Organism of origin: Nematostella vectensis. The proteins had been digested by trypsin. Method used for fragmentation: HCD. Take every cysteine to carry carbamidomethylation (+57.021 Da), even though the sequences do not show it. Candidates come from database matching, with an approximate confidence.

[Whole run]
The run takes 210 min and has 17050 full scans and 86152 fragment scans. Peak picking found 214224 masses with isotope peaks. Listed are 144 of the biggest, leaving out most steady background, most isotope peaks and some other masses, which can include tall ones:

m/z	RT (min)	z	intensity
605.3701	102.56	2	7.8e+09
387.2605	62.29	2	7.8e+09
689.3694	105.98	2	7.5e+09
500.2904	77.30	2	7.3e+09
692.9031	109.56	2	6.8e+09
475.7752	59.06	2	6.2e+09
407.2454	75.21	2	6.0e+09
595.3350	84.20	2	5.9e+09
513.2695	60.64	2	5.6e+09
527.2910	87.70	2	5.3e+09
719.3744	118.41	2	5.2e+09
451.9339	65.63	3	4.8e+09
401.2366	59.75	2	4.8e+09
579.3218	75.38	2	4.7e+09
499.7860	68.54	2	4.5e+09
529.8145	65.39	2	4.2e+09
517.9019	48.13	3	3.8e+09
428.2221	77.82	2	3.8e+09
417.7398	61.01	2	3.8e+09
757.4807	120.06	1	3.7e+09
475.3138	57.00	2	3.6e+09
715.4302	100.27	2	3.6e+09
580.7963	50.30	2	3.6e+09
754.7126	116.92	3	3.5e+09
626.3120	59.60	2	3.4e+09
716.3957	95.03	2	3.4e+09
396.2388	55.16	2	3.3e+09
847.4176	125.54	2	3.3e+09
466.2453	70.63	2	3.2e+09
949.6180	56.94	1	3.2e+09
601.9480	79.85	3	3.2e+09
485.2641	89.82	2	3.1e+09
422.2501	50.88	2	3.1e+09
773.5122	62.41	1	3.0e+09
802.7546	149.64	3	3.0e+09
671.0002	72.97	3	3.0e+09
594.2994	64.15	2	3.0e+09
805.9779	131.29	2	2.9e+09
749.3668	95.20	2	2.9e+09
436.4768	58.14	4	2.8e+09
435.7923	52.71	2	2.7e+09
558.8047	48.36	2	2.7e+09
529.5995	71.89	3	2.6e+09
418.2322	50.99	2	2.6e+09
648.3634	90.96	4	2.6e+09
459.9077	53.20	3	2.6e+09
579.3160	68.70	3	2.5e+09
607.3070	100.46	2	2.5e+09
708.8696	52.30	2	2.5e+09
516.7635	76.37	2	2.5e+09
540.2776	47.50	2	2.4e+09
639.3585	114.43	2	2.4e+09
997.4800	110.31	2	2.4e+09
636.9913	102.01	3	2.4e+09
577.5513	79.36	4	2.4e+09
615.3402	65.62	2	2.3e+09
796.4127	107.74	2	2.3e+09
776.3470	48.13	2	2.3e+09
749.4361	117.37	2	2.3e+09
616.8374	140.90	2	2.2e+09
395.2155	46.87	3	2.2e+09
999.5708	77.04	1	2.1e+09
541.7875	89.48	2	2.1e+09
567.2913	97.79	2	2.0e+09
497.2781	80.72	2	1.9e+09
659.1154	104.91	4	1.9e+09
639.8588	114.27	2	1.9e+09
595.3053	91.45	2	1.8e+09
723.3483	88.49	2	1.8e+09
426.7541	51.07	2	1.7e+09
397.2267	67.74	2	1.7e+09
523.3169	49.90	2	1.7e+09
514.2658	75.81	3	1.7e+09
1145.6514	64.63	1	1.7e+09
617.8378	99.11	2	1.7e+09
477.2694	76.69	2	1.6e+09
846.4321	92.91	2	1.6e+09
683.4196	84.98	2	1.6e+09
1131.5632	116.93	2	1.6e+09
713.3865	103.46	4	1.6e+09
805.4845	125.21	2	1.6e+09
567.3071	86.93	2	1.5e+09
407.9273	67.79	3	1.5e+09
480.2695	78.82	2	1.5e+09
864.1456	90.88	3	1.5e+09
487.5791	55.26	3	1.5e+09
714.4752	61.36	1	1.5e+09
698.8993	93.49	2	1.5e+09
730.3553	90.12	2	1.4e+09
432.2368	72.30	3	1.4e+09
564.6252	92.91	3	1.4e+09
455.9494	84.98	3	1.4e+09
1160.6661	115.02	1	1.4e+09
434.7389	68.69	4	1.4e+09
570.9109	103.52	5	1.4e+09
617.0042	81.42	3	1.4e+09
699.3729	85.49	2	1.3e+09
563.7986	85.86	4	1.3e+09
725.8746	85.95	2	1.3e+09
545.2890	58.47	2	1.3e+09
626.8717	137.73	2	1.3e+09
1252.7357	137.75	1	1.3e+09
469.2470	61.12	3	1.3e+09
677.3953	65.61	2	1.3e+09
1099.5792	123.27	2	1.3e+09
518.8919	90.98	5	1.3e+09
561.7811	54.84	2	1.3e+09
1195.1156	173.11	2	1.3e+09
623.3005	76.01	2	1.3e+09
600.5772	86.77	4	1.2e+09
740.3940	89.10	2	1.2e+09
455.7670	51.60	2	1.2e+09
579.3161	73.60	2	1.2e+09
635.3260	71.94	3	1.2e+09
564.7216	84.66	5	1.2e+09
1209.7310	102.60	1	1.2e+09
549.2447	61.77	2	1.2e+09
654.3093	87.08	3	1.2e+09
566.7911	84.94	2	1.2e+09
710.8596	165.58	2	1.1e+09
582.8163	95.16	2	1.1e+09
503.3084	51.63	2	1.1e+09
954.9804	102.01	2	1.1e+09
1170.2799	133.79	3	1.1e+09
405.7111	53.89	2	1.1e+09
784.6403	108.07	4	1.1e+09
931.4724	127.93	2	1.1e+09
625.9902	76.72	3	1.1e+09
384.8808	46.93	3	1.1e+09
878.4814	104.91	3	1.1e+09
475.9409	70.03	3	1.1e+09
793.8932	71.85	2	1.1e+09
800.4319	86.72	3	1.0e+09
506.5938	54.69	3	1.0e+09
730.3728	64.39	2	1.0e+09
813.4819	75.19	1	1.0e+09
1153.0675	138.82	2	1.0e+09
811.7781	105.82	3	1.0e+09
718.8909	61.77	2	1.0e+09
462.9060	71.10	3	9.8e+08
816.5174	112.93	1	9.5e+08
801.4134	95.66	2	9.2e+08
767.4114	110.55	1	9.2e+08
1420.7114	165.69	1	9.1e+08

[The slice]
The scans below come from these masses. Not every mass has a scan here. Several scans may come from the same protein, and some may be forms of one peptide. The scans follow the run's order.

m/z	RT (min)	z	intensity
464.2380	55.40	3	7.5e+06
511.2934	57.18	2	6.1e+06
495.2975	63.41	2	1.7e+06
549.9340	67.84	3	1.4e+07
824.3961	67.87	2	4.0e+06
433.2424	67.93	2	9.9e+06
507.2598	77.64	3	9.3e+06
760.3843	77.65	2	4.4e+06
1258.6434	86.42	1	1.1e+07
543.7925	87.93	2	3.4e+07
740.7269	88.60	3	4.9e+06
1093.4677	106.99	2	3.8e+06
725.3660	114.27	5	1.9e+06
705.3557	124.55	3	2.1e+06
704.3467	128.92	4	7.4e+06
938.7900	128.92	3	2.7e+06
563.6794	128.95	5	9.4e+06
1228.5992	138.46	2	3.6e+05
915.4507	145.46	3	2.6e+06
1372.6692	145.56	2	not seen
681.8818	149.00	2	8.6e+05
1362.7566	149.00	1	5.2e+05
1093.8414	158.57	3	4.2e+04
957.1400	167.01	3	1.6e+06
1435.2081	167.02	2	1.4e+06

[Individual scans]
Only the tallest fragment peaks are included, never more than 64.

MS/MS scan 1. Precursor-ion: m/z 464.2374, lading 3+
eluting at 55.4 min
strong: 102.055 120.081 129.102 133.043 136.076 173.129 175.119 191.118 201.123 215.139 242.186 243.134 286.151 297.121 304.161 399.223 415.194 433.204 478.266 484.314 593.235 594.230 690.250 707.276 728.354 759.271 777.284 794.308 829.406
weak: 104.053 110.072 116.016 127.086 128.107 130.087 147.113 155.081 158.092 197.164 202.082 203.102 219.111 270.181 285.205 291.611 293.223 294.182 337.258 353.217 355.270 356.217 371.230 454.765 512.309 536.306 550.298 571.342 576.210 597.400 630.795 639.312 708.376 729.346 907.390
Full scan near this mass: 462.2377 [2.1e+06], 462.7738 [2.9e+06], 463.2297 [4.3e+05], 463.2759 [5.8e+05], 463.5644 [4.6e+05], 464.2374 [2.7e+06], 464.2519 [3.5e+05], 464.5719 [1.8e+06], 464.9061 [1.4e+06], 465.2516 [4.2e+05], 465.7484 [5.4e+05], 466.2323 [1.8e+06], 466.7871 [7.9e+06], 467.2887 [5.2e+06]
Leading candidate: LKLELSNCEER - 99%
Marked peaks: 304.16 y2, 593.24 y4, 175.12 y1, 433.20 y3, 707.28 y5, 243.13 LE internal, 690.25 y5-NH3, 777.28 y6-NH3, 133.04 Imm-C(cam), 484.31 b4, 242.19 b2, 173.13 LS-CO internal, 215.14 LE-CO internal, 201.12 LS internal, 794.31 y6, 102.06 Imm-E, 415.19 y3-H2O, 286.15 y2-H2O, 297.12 y4(2+), 639.31 y10(2+), 597.40 b5, 355.27 b3, 630.80 y10-NH3(2+), 371.23 KLE internal, 356.22 LEL internal, 202.08 SN internal, 353.22 KLE-H2O internal, 158.09 y1-NH3, 576.21 y4-NH3, 337.26 b3-H2O, 907.39 y7

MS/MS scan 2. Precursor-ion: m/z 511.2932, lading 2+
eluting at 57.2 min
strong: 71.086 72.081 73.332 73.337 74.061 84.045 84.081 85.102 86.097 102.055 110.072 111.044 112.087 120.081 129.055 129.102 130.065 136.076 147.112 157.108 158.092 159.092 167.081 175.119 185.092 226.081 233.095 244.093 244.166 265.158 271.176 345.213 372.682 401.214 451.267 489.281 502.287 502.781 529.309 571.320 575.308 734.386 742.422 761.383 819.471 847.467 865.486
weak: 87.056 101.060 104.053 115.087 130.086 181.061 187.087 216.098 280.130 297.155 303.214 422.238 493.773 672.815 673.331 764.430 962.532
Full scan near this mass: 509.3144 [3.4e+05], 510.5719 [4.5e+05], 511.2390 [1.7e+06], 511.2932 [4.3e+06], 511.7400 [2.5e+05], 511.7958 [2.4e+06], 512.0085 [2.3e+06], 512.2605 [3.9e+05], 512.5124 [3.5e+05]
Leading candidate: RTLAEYLR - 99%
Marked peaks: 86.10 Imm-L/I, 502.78 prec-NH3(2+), 175.12 y1, 502.29 prec-H2O(2+), 84.05 Imm-E-H2O, 136.08 Imm-Y, 571.32 b5, 158.09 y1-NH3, 734.39 b6, 112.09 Imm-R-NH3, 157.11 y1-H2O, 102.06 Imm-E, 865.49 y7, 451.27 y3, 847.47 b7, 819.47 a7, 74.06 Imm-T, 271.18 y2-NH3, 764.43 y6

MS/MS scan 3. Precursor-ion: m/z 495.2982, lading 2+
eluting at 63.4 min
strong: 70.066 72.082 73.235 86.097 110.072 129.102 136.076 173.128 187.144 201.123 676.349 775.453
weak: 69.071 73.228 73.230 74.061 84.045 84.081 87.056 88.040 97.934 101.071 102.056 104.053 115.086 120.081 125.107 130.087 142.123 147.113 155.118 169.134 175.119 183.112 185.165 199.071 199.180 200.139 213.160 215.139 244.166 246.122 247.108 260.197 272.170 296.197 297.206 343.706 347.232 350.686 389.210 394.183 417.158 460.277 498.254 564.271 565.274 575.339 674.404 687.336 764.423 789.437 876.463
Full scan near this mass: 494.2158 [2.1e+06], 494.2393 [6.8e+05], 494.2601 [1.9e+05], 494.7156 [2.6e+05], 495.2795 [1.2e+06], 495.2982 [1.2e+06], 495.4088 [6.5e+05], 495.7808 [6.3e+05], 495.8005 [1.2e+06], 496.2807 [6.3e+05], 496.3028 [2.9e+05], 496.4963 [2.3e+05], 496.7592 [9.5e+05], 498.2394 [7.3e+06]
Leading candidate: TITVVESIK - 99%
Marked peaks: 86.10 Imm-L/I, 187.14 a2, 173.13 TV-CO internal, 129.10 y1-H2O, 72.08 Imm-V, 775.45 y7, 201.12 TV internal, 147.11 y1, 215.14 b2, 84.08 Imm-K-NH3, 74.06 a1, 84.05 Imm-E-H2O, 130.09 y1-NH3, 183.11 TV-H2O internal, 260.20 y2, 575.34 y5, 347.23 y3, 674.40 y6, 102.06 Imm-E

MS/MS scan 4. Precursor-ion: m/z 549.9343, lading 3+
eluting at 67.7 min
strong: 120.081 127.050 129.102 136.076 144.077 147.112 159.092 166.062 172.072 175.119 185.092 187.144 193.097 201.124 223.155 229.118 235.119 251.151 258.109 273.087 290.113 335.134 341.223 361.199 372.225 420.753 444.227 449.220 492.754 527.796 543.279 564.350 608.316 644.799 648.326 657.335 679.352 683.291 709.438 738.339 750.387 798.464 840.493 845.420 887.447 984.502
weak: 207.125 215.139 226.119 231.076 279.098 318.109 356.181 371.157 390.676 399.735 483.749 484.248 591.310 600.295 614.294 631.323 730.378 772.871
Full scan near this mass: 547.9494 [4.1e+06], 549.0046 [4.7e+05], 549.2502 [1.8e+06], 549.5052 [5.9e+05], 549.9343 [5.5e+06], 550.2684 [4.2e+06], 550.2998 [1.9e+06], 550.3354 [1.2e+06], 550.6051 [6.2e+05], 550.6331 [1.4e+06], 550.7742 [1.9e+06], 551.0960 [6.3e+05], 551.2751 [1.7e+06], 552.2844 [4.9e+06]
Leading candidate: NGYDLTPHAAANFTR - 99%
Marked peaks: 136.08 Imm-Y, 492.75 y9(2+), 444.23 y8(2+), 750.39 y7, 984.50 y9, 235.12 PH internal, 679.35 y6, 172.07 b2, 175.12 y1, 657.34 y12(2+), 144.08 a2, 201.12 DL-CO internal, 887.45 y8, 335.13 b3, 543.28 y10(2+), 229.12 DL internal, 608.32 y5, 187.14 LT-CO internal, 120.08 Imm-F, 648.33 y12-H2O(2+), 207.13 PH-CO internal, 279.10 YD internal, 591.31 y11-NH3(2+), 318.11 b3-NH3, 215.14 LT internal, 483.75 y9-H2O(2+), 484.25 y9-H2O(2+) 13C

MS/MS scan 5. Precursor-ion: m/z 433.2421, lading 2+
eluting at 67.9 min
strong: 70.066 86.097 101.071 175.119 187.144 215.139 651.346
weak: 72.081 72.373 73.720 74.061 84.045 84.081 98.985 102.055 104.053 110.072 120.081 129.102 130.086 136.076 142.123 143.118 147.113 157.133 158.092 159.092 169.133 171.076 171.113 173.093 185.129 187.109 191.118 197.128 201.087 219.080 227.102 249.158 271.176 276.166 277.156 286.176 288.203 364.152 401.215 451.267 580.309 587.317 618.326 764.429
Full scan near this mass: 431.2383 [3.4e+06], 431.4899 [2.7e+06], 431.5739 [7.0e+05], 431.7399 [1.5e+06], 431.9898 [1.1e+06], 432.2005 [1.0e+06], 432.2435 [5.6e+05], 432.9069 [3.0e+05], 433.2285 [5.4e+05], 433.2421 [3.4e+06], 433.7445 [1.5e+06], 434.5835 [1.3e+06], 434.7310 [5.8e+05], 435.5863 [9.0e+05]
Against scan 2, the neutral mass is about 156.10 Da lighter. The peaks in common include scan 2's y1, y3 and y6.
Leading candidate: TLAEYLR - 99%
Marked peaks: 187.14 a2, 86.10 Imm-L/I, 651.35 y5, 215.14 b2, 175.12 y1, 136.08 Imm-Y, 74.06 a1, 84.05 Imm-E-H2O, 451.27 y3, 580.31 y4, 102.06 Imm-E, 197.13 b2-H2O, 157.13 LA-CO internal, 201.09 AE internal, 185.13 LA internal, 364.15 AEY internal, 271.18 y2-NH3, 173.09 AE-CO internal, 249.16 YL-CO internal, 288.20 y2, 158.09 y1-NH3, 286.18 b3, 277.16 YL internal, 764.43 y6

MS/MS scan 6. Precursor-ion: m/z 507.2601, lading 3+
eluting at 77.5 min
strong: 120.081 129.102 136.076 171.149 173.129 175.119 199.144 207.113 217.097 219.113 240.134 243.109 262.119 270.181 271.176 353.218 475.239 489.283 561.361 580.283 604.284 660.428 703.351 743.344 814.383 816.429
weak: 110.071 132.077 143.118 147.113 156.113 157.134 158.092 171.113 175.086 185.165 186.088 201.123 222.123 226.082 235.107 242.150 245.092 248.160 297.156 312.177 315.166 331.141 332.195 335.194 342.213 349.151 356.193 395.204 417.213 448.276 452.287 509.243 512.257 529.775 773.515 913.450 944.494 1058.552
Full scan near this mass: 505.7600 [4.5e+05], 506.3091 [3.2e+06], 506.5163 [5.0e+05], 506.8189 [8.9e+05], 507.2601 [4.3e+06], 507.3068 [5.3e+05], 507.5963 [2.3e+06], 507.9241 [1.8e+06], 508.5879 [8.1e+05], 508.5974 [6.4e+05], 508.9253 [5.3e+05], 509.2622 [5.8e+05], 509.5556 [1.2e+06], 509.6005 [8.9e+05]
Leading candidate: FNSLNQLVEYHR - 99%
Marked peaks: 120.08 Imm-F, 175.12 y1, 604.28 y4, 703.35 y5, 136.08 Imm-Y, 475.24 y3, 816.43 y6, 262.12 b2, 245.09 b2-NH3, 158.09 y1-NH3, 110.07 Imm-H, 312.18 y2, 944.49 y7, 349.15 b3, 356.19 LNQ internal, 529.78 y8(2+), 315.17 NSL internal, 331.14 b3-H2O, 297.16 NSL-H2O internal

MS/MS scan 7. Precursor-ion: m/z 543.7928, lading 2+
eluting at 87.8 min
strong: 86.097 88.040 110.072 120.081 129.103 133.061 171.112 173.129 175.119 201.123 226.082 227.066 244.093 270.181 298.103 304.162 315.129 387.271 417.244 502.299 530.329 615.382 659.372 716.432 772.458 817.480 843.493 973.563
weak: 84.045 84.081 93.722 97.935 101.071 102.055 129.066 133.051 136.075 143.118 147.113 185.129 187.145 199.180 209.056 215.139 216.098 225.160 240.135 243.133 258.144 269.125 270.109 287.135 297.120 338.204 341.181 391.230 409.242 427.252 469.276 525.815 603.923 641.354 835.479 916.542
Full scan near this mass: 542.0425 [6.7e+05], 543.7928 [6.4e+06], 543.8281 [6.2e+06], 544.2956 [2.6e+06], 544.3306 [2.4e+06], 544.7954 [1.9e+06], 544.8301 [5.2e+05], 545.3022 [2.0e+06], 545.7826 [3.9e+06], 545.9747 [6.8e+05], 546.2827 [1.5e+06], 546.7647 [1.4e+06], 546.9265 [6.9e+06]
Leading candidate: DQALELLER - 99%
Marked peaks: 86.10 Imm-L/I, 244.09 b2, 843.49 y7, 659.37 y5, 772.46 y6, 175.12 y1, 315.13 b3, 227.07 b2-NH3, 530.33 y4, 88.04 a1, 226.08 b2-H2O, 298.10 b3-NH3, 417.24 y3, 304.16 y2, 243.13 LE internal, 216.10 a2, 84.05 Imm-E-H2O, 287.14 a3, 297.12 b3-H2O, 215.14 LE-CO internal, 185.13 AL internal, 427.25 ALEL internal, 101.07 Imm-Q, 102.06 Imm-E

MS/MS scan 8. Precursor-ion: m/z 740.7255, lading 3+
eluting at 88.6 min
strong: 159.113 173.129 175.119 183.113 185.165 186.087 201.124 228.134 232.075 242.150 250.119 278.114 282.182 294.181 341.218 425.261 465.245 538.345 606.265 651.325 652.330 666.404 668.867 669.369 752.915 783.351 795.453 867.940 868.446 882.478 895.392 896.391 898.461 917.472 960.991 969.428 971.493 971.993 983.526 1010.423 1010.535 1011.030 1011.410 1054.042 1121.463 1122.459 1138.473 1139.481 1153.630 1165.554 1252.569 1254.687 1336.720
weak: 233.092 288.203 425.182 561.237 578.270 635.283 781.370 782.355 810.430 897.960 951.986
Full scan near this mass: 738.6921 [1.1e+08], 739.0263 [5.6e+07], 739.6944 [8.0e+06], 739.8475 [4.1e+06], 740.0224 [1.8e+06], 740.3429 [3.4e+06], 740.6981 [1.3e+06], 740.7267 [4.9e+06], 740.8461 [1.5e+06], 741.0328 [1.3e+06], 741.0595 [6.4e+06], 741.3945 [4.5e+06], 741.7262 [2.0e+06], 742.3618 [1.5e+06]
Leading candidate: not identified

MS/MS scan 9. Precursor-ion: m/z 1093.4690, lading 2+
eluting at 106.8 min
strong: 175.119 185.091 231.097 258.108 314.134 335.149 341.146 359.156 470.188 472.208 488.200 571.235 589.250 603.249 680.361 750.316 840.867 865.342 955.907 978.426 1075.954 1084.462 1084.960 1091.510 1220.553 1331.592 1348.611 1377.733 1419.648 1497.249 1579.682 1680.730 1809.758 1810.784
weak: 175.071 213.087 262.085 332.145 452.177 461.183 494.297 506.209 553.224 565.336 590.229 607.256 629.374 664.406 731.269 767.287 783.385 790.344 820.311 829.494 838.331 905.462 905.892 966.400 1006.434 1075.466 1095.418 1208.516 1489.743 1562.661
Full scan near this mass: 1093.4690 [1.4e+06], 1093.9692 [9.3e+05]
Leading candidate: SSTTETCAQELLDFMHCR - 99%
Marked peaks: 750.32 y5, 865.34 y6, 978.43 y7, 472.21 y3, 1091.51 y8, 1419.65 y11, 1220.55 y9, 1579.68 y12, 1348.61 y10, 1680.73 y13, 335.15 y2, 603.25 y4, 1084.96 prec-NH3(2+), 359.16 b4-H2O, 175.12 y1, 1084.46 prec-H2O(2+), 840.87 y13(2+), 258.11 b3-H2O, 1331.59 y10-NH3, 314.13 TTE-H2O internal, 1809.76 y14, 488.20 b5-H2O, 231.10 TE internal, 955.91 y15(2+), 589.25 b6-H2O, 820.31 b8-H2O, 1095.42 b10, 607.26 b6, 332.15 TTE internal, 1562.66 y12-NH3, 838.33 b8, 506.21 b5, 262.09 TC internal, 790.34 y12(2+), 1006.43 y16(2+), 461.18 TCAQ internal, 767.29 b7, 213.09 TE-H2O internal, 1208.52 b11, 175.07 b2

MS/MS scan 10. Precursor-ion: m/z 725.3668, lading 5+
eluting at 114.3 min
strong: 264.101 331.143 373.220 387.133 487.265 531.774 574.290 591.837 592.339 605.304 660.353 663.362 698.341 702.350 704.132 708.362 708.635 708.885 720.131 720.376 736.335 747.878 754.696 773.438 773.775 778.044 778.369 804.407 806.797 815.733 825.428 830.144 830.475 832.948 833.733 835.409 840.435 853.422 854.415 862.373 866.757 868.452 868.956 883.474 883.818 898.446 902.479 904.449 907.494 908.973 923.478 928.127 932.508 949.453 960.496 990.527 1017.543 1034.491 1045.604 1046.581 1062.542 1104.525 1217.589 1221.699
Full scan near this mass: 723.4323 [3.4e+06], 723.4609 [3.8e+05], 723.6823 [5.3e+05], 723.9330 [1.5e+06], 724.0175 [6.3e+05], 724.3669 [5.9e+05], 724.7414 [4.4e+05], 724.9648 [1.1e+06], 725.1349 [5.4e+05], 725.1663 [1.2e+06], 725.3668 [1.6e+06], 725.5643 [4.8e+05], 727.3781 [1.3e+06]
Leading candidate: SRTPYMVNLLLAGHSSNEGPALYHMDYLAALSK with an M+3 precursor - 45%; alternatively SRTPYMVNLLLAGHSSN(deam)EGPALYHMDYLAALSK with an M+2 precursor - 45%
The 1 Da shift has two readings: isotope or deamidation.
Marked peaks for the first candidate: 736.34 b6, 949.45 b8, 815.73 y23(3+), 708.89 b13(2+), 531.77 b9(2+), 605.30 b5, 853.42 y24(3+), 778.04 y22(3+), 1062.54 b9, 835.41 b7, 825.43 y15(2+)

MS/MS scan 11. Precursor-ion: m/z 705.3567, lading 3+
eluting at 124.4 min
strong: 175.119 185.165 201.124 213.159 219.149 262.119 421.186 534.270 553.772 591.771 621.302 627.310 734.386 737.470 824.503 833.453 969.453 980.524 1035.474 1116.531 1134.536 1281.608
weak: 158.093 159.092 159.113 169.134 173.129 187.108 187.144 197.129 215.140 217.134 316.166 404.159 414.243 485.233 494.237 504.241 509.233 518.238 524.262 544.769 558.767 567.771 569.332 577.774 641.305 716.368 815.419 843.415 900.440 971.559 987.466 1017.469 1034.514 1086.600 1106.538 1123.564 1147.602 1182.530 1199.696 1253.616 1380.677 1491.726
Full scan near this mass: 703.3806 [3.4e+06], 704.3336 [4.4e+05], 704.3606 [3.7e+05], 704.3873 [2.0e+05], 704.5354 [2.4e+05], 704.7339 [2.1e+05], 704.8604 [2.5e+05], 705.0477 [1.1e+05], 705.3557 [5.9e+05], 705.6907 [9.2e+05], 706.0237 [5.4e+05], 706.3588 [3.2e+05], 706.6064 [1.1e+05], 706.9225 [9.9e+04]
Leading candidate: VPFAAHGYGSFFVLSIMDR - 99%
Marked peaks: 621.30 y5, 734.39 y6, 175.12 y1, 833.45 y7, 534.27 y4, 1281.61 b12, 1134.54 b11, 980.52 y8, 421.19 y3, 185.17 VL-CO internal, 1116.53 b11-H2O, 213.16 VL internal, 201.12 LS internal, 969.45 b10-H2O, 567.77 b11(2+), 987.47 b10, 485.23 b10-H2O(2+), 641.31 b12(2+), 173.13 LS-CO internal, 404.16 y3-NH3, 169.13 a2, 197.13 b2, 158.09 y1-NH3, 524.26 PFAAH internal, 1253.62 a12, 558.77 b11-H2O(2+), 1491.73 y13, 494.24 b10(2+), 843.42 b8, 1380.68 b13, 716.37 y6-H2O, 316.17 PFA internal, 815.42 a8, 900.44 b9, 1106.54 a11

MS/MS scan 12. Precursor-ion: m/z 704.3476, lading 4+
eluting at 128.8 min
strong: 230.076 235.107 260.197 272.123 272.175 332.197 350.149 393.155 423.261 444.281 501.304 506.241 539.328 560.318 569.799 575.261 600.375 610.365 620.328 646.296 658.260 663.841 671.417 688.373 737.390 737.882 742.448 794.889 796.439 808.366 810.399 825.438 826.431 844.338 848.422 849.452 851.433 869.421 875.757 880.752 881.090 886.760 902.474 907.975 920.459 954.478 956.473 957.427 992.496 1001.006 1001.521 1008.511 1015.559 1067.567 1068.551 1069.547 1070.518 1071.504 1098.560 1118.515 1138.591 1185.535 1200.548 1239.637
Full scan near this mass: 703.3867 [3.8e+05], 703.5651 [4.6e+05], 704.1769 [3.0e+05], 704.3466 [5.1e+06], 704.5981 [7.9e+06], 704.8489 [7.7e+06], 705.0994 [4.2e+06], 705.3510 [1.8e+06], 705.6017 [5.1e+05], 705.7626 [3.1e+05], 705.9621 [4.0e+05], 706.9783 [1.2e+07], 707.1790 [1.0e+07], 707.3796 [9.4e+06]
Leading candidate: GVDNSFGHWLLDFSTAIEHQHYIK - 99%
Marked peaks: 886.76 y22(3+), 851.43 y14(2+), 825.44 y6, 794.89 y13(2+), 1001.01 y16(2+), 954.48 y7, 260.20 y2, 737.39 y12(2+), 1067.57 y8, 907.98 y15(2+), 423.26 y3, 620.33 y10(2+), 848.42 y21(3+), 560.32 y4, 663.84 y11(2+), 1138.59 y9, 1069.55 y17(2+), 810.40 y20(3+), 688.37 y5, 272.12 b3, 1239.64 y10, 569.80 y9(2+), 992.50 y16-NH3(2+)

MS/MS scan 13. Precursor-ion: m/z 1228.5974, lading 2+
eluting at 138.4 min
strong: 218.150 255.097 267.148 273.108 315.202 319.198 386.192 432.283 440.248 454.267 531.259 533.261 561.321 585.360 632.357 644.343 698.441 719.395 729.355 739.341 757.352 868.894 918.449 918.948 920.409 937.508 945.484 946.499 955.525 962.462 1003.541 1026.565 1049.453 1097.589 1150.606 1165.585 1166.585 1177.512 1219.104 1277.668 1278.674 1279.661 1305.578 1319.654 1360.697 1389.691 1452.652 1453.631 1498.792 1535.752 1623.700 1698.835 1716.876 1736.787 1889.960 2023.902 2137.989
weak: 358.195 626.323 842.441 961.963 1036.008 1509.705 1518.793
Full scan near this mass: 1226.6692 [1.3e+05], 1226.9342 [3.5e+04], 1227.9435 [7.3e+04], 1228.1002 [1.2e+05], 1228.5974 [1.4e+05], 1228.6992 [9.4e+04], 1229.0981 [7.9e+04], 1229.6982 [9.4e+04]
Leading candidate: (carb)-TELFSHYEQQFGNLSAEITAK - 35%
Marked peaks: 319.20 y3, 719.40 y7, 218.15 y2, 432.28 y4, 918.95 y16(2+) 13C, 1150.61 y11, 1003.54 y10, 1698.84 y15, 1453.63 b11, 1278.67 y12, 561.32 y5, 1535.75 y14, 918.45 y16(2+), 2137.99 b18, 1389.69 y13-NH3, 632.36 y6, 961.96 y17(2+)

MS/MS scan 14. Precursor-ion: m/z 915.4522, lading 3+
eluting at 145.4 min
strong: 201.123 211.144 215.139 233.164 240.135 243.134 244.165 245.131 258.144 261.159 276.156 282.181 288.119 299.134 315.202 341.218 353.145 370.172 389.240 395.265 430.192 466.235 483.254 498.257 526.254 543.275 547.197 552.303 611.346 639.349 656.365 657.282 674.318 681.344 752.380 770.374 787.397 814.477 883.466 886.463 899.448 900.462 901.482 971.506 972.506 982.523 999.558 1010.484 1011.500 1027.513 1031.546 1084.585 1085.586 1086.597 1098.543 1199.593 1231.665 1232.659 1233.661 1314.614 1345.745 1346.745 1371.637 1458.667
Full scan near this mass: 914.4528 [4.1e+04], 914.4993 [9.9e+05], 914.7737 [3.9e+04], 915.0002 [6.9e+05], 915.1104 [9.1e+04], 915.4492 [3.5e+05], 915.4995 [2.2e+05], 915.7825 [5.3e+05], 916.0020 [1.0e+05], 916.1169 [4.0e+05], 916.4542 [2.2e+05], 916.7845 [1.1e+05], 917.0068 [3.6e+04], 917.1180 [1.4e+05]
Leading candidate: LSDNLLMLVTGESGDTAQFAEYIEK - 99%
Marked peaks: 899.45 y7, 752.38 y6, 552.30 y4, 1027.51 y8, 1098.54 y9, 770.37 b7-NH3, 276.16 y2, 543.28 b5, 681.34 y5, 1010.48 y8-NH3, 430.19 b4, 389.24 y3, 258.14 y2-H2O, 787.40 b7, 1199.59 y10, 1371.64 y12, 1458.67 y13, 526.25 b5-NH3, 215.14 IE-CO internal, 243.13 IE internal, 288.12 TGE internal, 883.47 b8-NH3, 245.13 LM internal, 1314.61 y11, 999.56 b9, 656.37 b6, 201.12 b2, 341.22 NLL internal, 982.52 b9-NH3
Further peaks fit a co-eluting peptide: NSPAIIFIDEIDAIAPK, 2+, precursor 914.00. Ions: 244.17 y2, 299.13 b3, 315.20 y3, 370.17 b4, 483.25 b5, 971.51 y9, 1084.59 y10

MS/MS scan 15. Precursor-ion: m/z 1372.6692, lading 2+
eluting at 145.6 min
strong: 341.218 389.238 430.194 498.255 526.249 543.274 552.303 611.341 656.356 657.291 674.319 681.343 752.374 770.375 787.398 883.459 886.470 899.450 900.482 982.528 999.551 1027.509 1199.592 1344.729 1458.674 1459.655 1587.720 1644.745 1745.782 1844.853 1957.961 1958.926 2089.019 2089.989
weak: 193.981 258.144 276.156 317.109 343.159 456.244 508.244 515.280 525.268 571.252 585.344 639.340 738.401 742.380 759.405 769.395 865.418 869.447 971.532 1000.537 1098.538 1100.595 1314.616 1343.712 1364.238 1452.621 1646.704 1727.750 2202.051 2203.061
Same neutral mass as scan 14, at another charge and at about the same time. The peaks in common include scan 14's y5, y6, y7, y8, y9, y10, y11 and y13.
Leading candidate: LSDNLLMLVTGESGDTAQFAEYIEK - 99%
Marked peaks: 1745.78 y16, 1644.75 y15, 1844.85 y17, 1458.67 y13, 787.40 b7, 770.38 b7-NH3, 543.27 b5, 1957.96 y18, 883.46 b8-NH3, 552.30 y4, 900.48 b8, 752.37 y6, 899.45 y7, 430.19 b4, 526.25 b5-NH3, 1199.59 y10, 681.34 y5, 1587.72 y14, 389.24 y3, 1027.51 y8, 999.55 b9, 656.36 b6, 341.22 NLL internal, 982.53 b9-NH3, 2203.06 y20 13C, 515.28 a5, 769.40 b7-H2O, 276.16 y2, 1314.62 y11, 1098.54 y9, 258.14 y2-H2O, 525.27 b5-H2O, 1100.60 b10, 639.34 b6-NH3, 1727.75 y16-H2O, 2202.05 y20, 759.41 a7, 343.16 DNL internal, 317.11 SDN internal, 456.24 DNLL internal

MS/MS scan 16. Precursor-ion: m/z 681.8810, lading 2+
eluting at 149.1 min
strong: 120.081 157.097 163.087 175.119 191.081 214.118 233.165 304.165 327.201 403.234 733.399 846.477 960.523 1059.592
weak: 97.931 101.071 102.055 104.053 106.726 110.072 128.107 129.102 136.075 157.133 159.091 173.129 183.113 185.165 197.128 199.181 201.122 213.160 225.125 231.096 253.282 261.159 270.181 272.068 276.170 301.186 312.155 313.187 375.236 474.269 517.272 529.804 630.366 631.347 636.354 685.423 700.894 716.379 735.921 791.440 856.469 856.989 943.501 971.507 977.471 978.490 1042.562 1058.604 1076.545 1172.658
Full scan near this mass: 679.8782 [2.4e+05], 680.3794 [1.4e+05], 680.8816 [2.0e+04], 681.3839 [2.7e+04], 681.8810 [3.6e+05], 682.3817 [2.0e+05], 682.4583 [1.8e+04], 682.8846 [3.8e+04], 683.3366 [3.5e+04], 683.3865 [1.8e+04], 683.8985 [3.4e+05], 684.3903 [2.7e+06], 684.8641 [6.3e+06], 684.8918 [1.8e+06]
Leading candidate: (carb)-FIVNLPNFTVR - 90%
Marked peaks: 733.40 y6, 191.08 b1, 304.17 b2, 960.52 y8, 163.09 a1, 120.08 Imm-F, 1059.59 y9, 403.23 b3, 175.12 y1, 846.48 y7, 214.12 VN internal, 327.20 IVN internal, 276.17 a2, 1042.56 y9-NH3, 201.12 TV internal, 173.13 TV-CO internal, 630.37 b5, 971.51 b8-NH3, 943.50 y8-NH3, 183.11 TV-H2O internal, 517.27 b4, 375.24 y3, 716.38 y6-NH3, 636.35 y5, 185.17 IV-CO internal, 213.16 IV internal

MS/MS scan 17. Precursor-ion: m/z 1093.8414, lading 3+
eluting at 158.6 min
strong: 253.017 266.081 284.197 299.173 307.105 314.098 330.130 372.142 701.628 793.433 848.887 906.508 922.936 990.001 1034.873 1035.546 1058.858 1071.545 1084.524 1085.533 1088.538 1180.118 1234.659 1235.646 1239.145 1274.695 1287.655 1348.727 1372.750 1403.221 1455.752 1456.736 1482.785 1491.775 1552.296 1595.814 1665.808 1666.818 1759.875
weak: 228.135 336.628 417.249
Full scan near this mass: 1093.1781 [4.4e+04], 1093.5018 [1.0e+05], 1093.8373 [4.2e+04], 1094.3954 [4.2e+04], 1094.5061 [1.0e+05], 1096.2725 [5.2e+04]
Leading candidate: DVDSECSQDTVVALYDFVAQEAGELNFKK with an M+2 precursor - 35%; alternatively DVDSECSQ(deam)DTVVALYDFVAQEAGELNFKK with an M+1 precursor - 20%; alternatively DVDSECSQDTVVALYDFVAQ(deam)EAGELNFKK with an M+1 precursor - 5%
The 1 Da shift has two readings: isotope or deamidation.
Marked peaks for the first candidate: 1035.55 y9, 330.13 b3, 1595.81 y14, 906.51 y8

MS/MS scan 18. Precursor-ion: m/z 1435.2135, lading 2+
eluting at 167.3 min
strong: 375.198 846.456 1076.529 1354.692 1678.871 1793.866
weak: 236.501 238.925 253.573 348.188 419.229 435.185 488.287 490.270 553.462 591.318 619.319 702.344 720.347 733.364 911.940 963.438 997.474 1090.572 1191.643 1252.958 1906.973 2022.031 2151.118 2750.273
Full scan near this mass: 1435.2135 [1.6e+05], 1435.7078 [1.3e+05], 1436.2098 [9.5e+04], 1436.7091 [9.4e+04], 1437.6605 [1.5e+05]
Leading candidate: AIYAAETENIDPNLYTMLLNMLAER - 99%
Marked peaks: 1678.87 y14, 1793.87 y15, 1076.53 b10, 1354.69 y11, 375.20 y3, 846.46 y7, 619.32 b6, 720.35 b7, 733.36 y6, 419.23 b4, 490.27 b5, 591.32 a6, 1906.97 y16, 963.44 b9, 488.29 y4, 702.34 b7-H2O, 1191.64 y10, 435.19 YAAE internal, 1090.57 y9, 348.19 b3

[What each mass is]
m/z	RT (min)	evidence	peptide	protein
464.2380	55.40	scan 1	LKLELSNCEER	Ubiquinol-cytochrome C reductase hinge domain-containing protein (A7S8G0)
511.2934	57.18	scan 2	RTLAEYLR	Proteasome subunit beta (A7STW4)
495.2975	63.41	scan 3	TITVVESIK	RNA helicase (A7SP82)
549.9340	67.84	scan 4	NGYDLTPHAAANFTR	Proteasome subunit beta (A7STW4)
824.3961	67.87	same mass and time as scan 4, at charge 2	NGYDLTPHAAANFTR	Proteasome subunit beta (A7STW4)
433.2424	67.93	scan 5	TLAEYLR	Proteasome subunit beta (A7STW4)
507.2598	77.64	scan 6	FNSLNQLVEYHR	SH3 domain-containing protein (A7T2F6)
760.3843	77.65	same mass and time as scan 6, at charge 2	FNSLNQLVEYHR	SH3 domain-containing protein (A7T2F6)
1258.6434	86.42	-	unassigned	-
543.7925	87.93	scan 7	DQALELLER	Proteasome subunit beta (A7STW4)
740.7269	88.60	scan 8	unassigned	-
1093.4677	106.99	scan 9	SSTTETCAQELLDFMHCR	Ubiquinol-cytochrome C reductase hinge domain-containing protein (A7S8G0)
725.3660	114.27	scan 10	SRTPYMVNLLLAGHSSNEGPALYHMDYLAALSK with an M+3 precursor (uncertain)	Proteasome subunit beta (A7STW4)
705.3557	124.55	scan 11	VPFAAHGYGSFFVLSIMDR	Proteasome subunit beta (A7STW4)
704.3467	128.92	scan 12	GVDNSFGHWLLDFSTAIEHQHYIK	Complement component 1 Q subcomponent-binding protein, mitochondrial (A7RVJ1)
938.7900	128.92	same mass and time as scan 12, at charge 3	GVDNSFGHWLLDFSTAIEHQHYIK	Complement component 1 Q subcomponent-binding protein, mitochondrial (A7RVJ1)
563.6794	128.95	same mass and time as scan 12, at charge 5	GVDNSFGHWLLDFSTAIEHQHYIK	Complement component 1 Q subcomponent-binding protein, mitochondrial (A7RVJ1)
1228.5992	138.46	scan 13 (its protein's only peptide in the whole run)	(carb)-TELFSHYEQQFGNLSAEITAK (only a guess)	Vesicle transport through interaction with t-SNAREs homolog 1A (A7SUK0), if the peptide is right (rests on one peptide)
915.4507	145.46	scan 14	LSDNLLMLVTGESGDTAQFAEYIEK	Proteasome subunit beta (A7STW4)
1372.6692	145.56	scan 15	LSDNLLMLVTGESGDTAQFAEYIEK	Proteasome subunit beta (A7STW4)
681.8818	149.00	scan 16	(carb)-FIVNLPNFTVR	Proteasome subunit beta (A7STW4)
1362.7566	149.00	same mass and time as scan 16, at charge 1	(carb)-FIVNLPNFTVR	Proteasome subunit beta (A7STW4)
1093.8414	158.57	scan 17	DVDSECSQDTVVALYDFVAQEAGELNFKK with an M+2 precursor (only a guess)	SH3 domain-containing protein (A7T2F6), if the peptide is right
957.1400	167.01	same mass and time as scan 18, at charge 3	AIYAAETENIDPNLYTMLLNMLAER	Complement component 1 Q subcomponent-binding protein, mitochondrial (A7RVJ1)
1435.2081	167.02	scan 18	AIYAAETENIDPNLYTMLLNMLAER	Complement component 1 Q subcomponent-binding protein, mitochondrial (A7RVJ1)

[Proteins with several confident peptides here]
- Scans 1 and 9: 2 peptides of Ubiquinol-cytochrome C reductase hinge domain-containing protein (NEMVEDRAFT_v1g243558, A7S8G0). These scans cover residues 59-69 and 74-91 of its 104 residues.
- Scans 2, 4, 5, 7, 10, 11, 14, 15 and 16: 8 peptides of Proteasome subunit beta (NEMVEDRAFT_v1g193516, A7STW4). These scans cover residues 38-62, 71-145, 154-162 and 171-181 of its 197 residues.
- Scans 12 and 18: 2 peptides of Complement component 1 Q subcomponent-binding protein, mitochondrial (NEMVEDRAFT_v1g236681, A7RVJ1). These scans cover residues 213-261 of its 273 residues.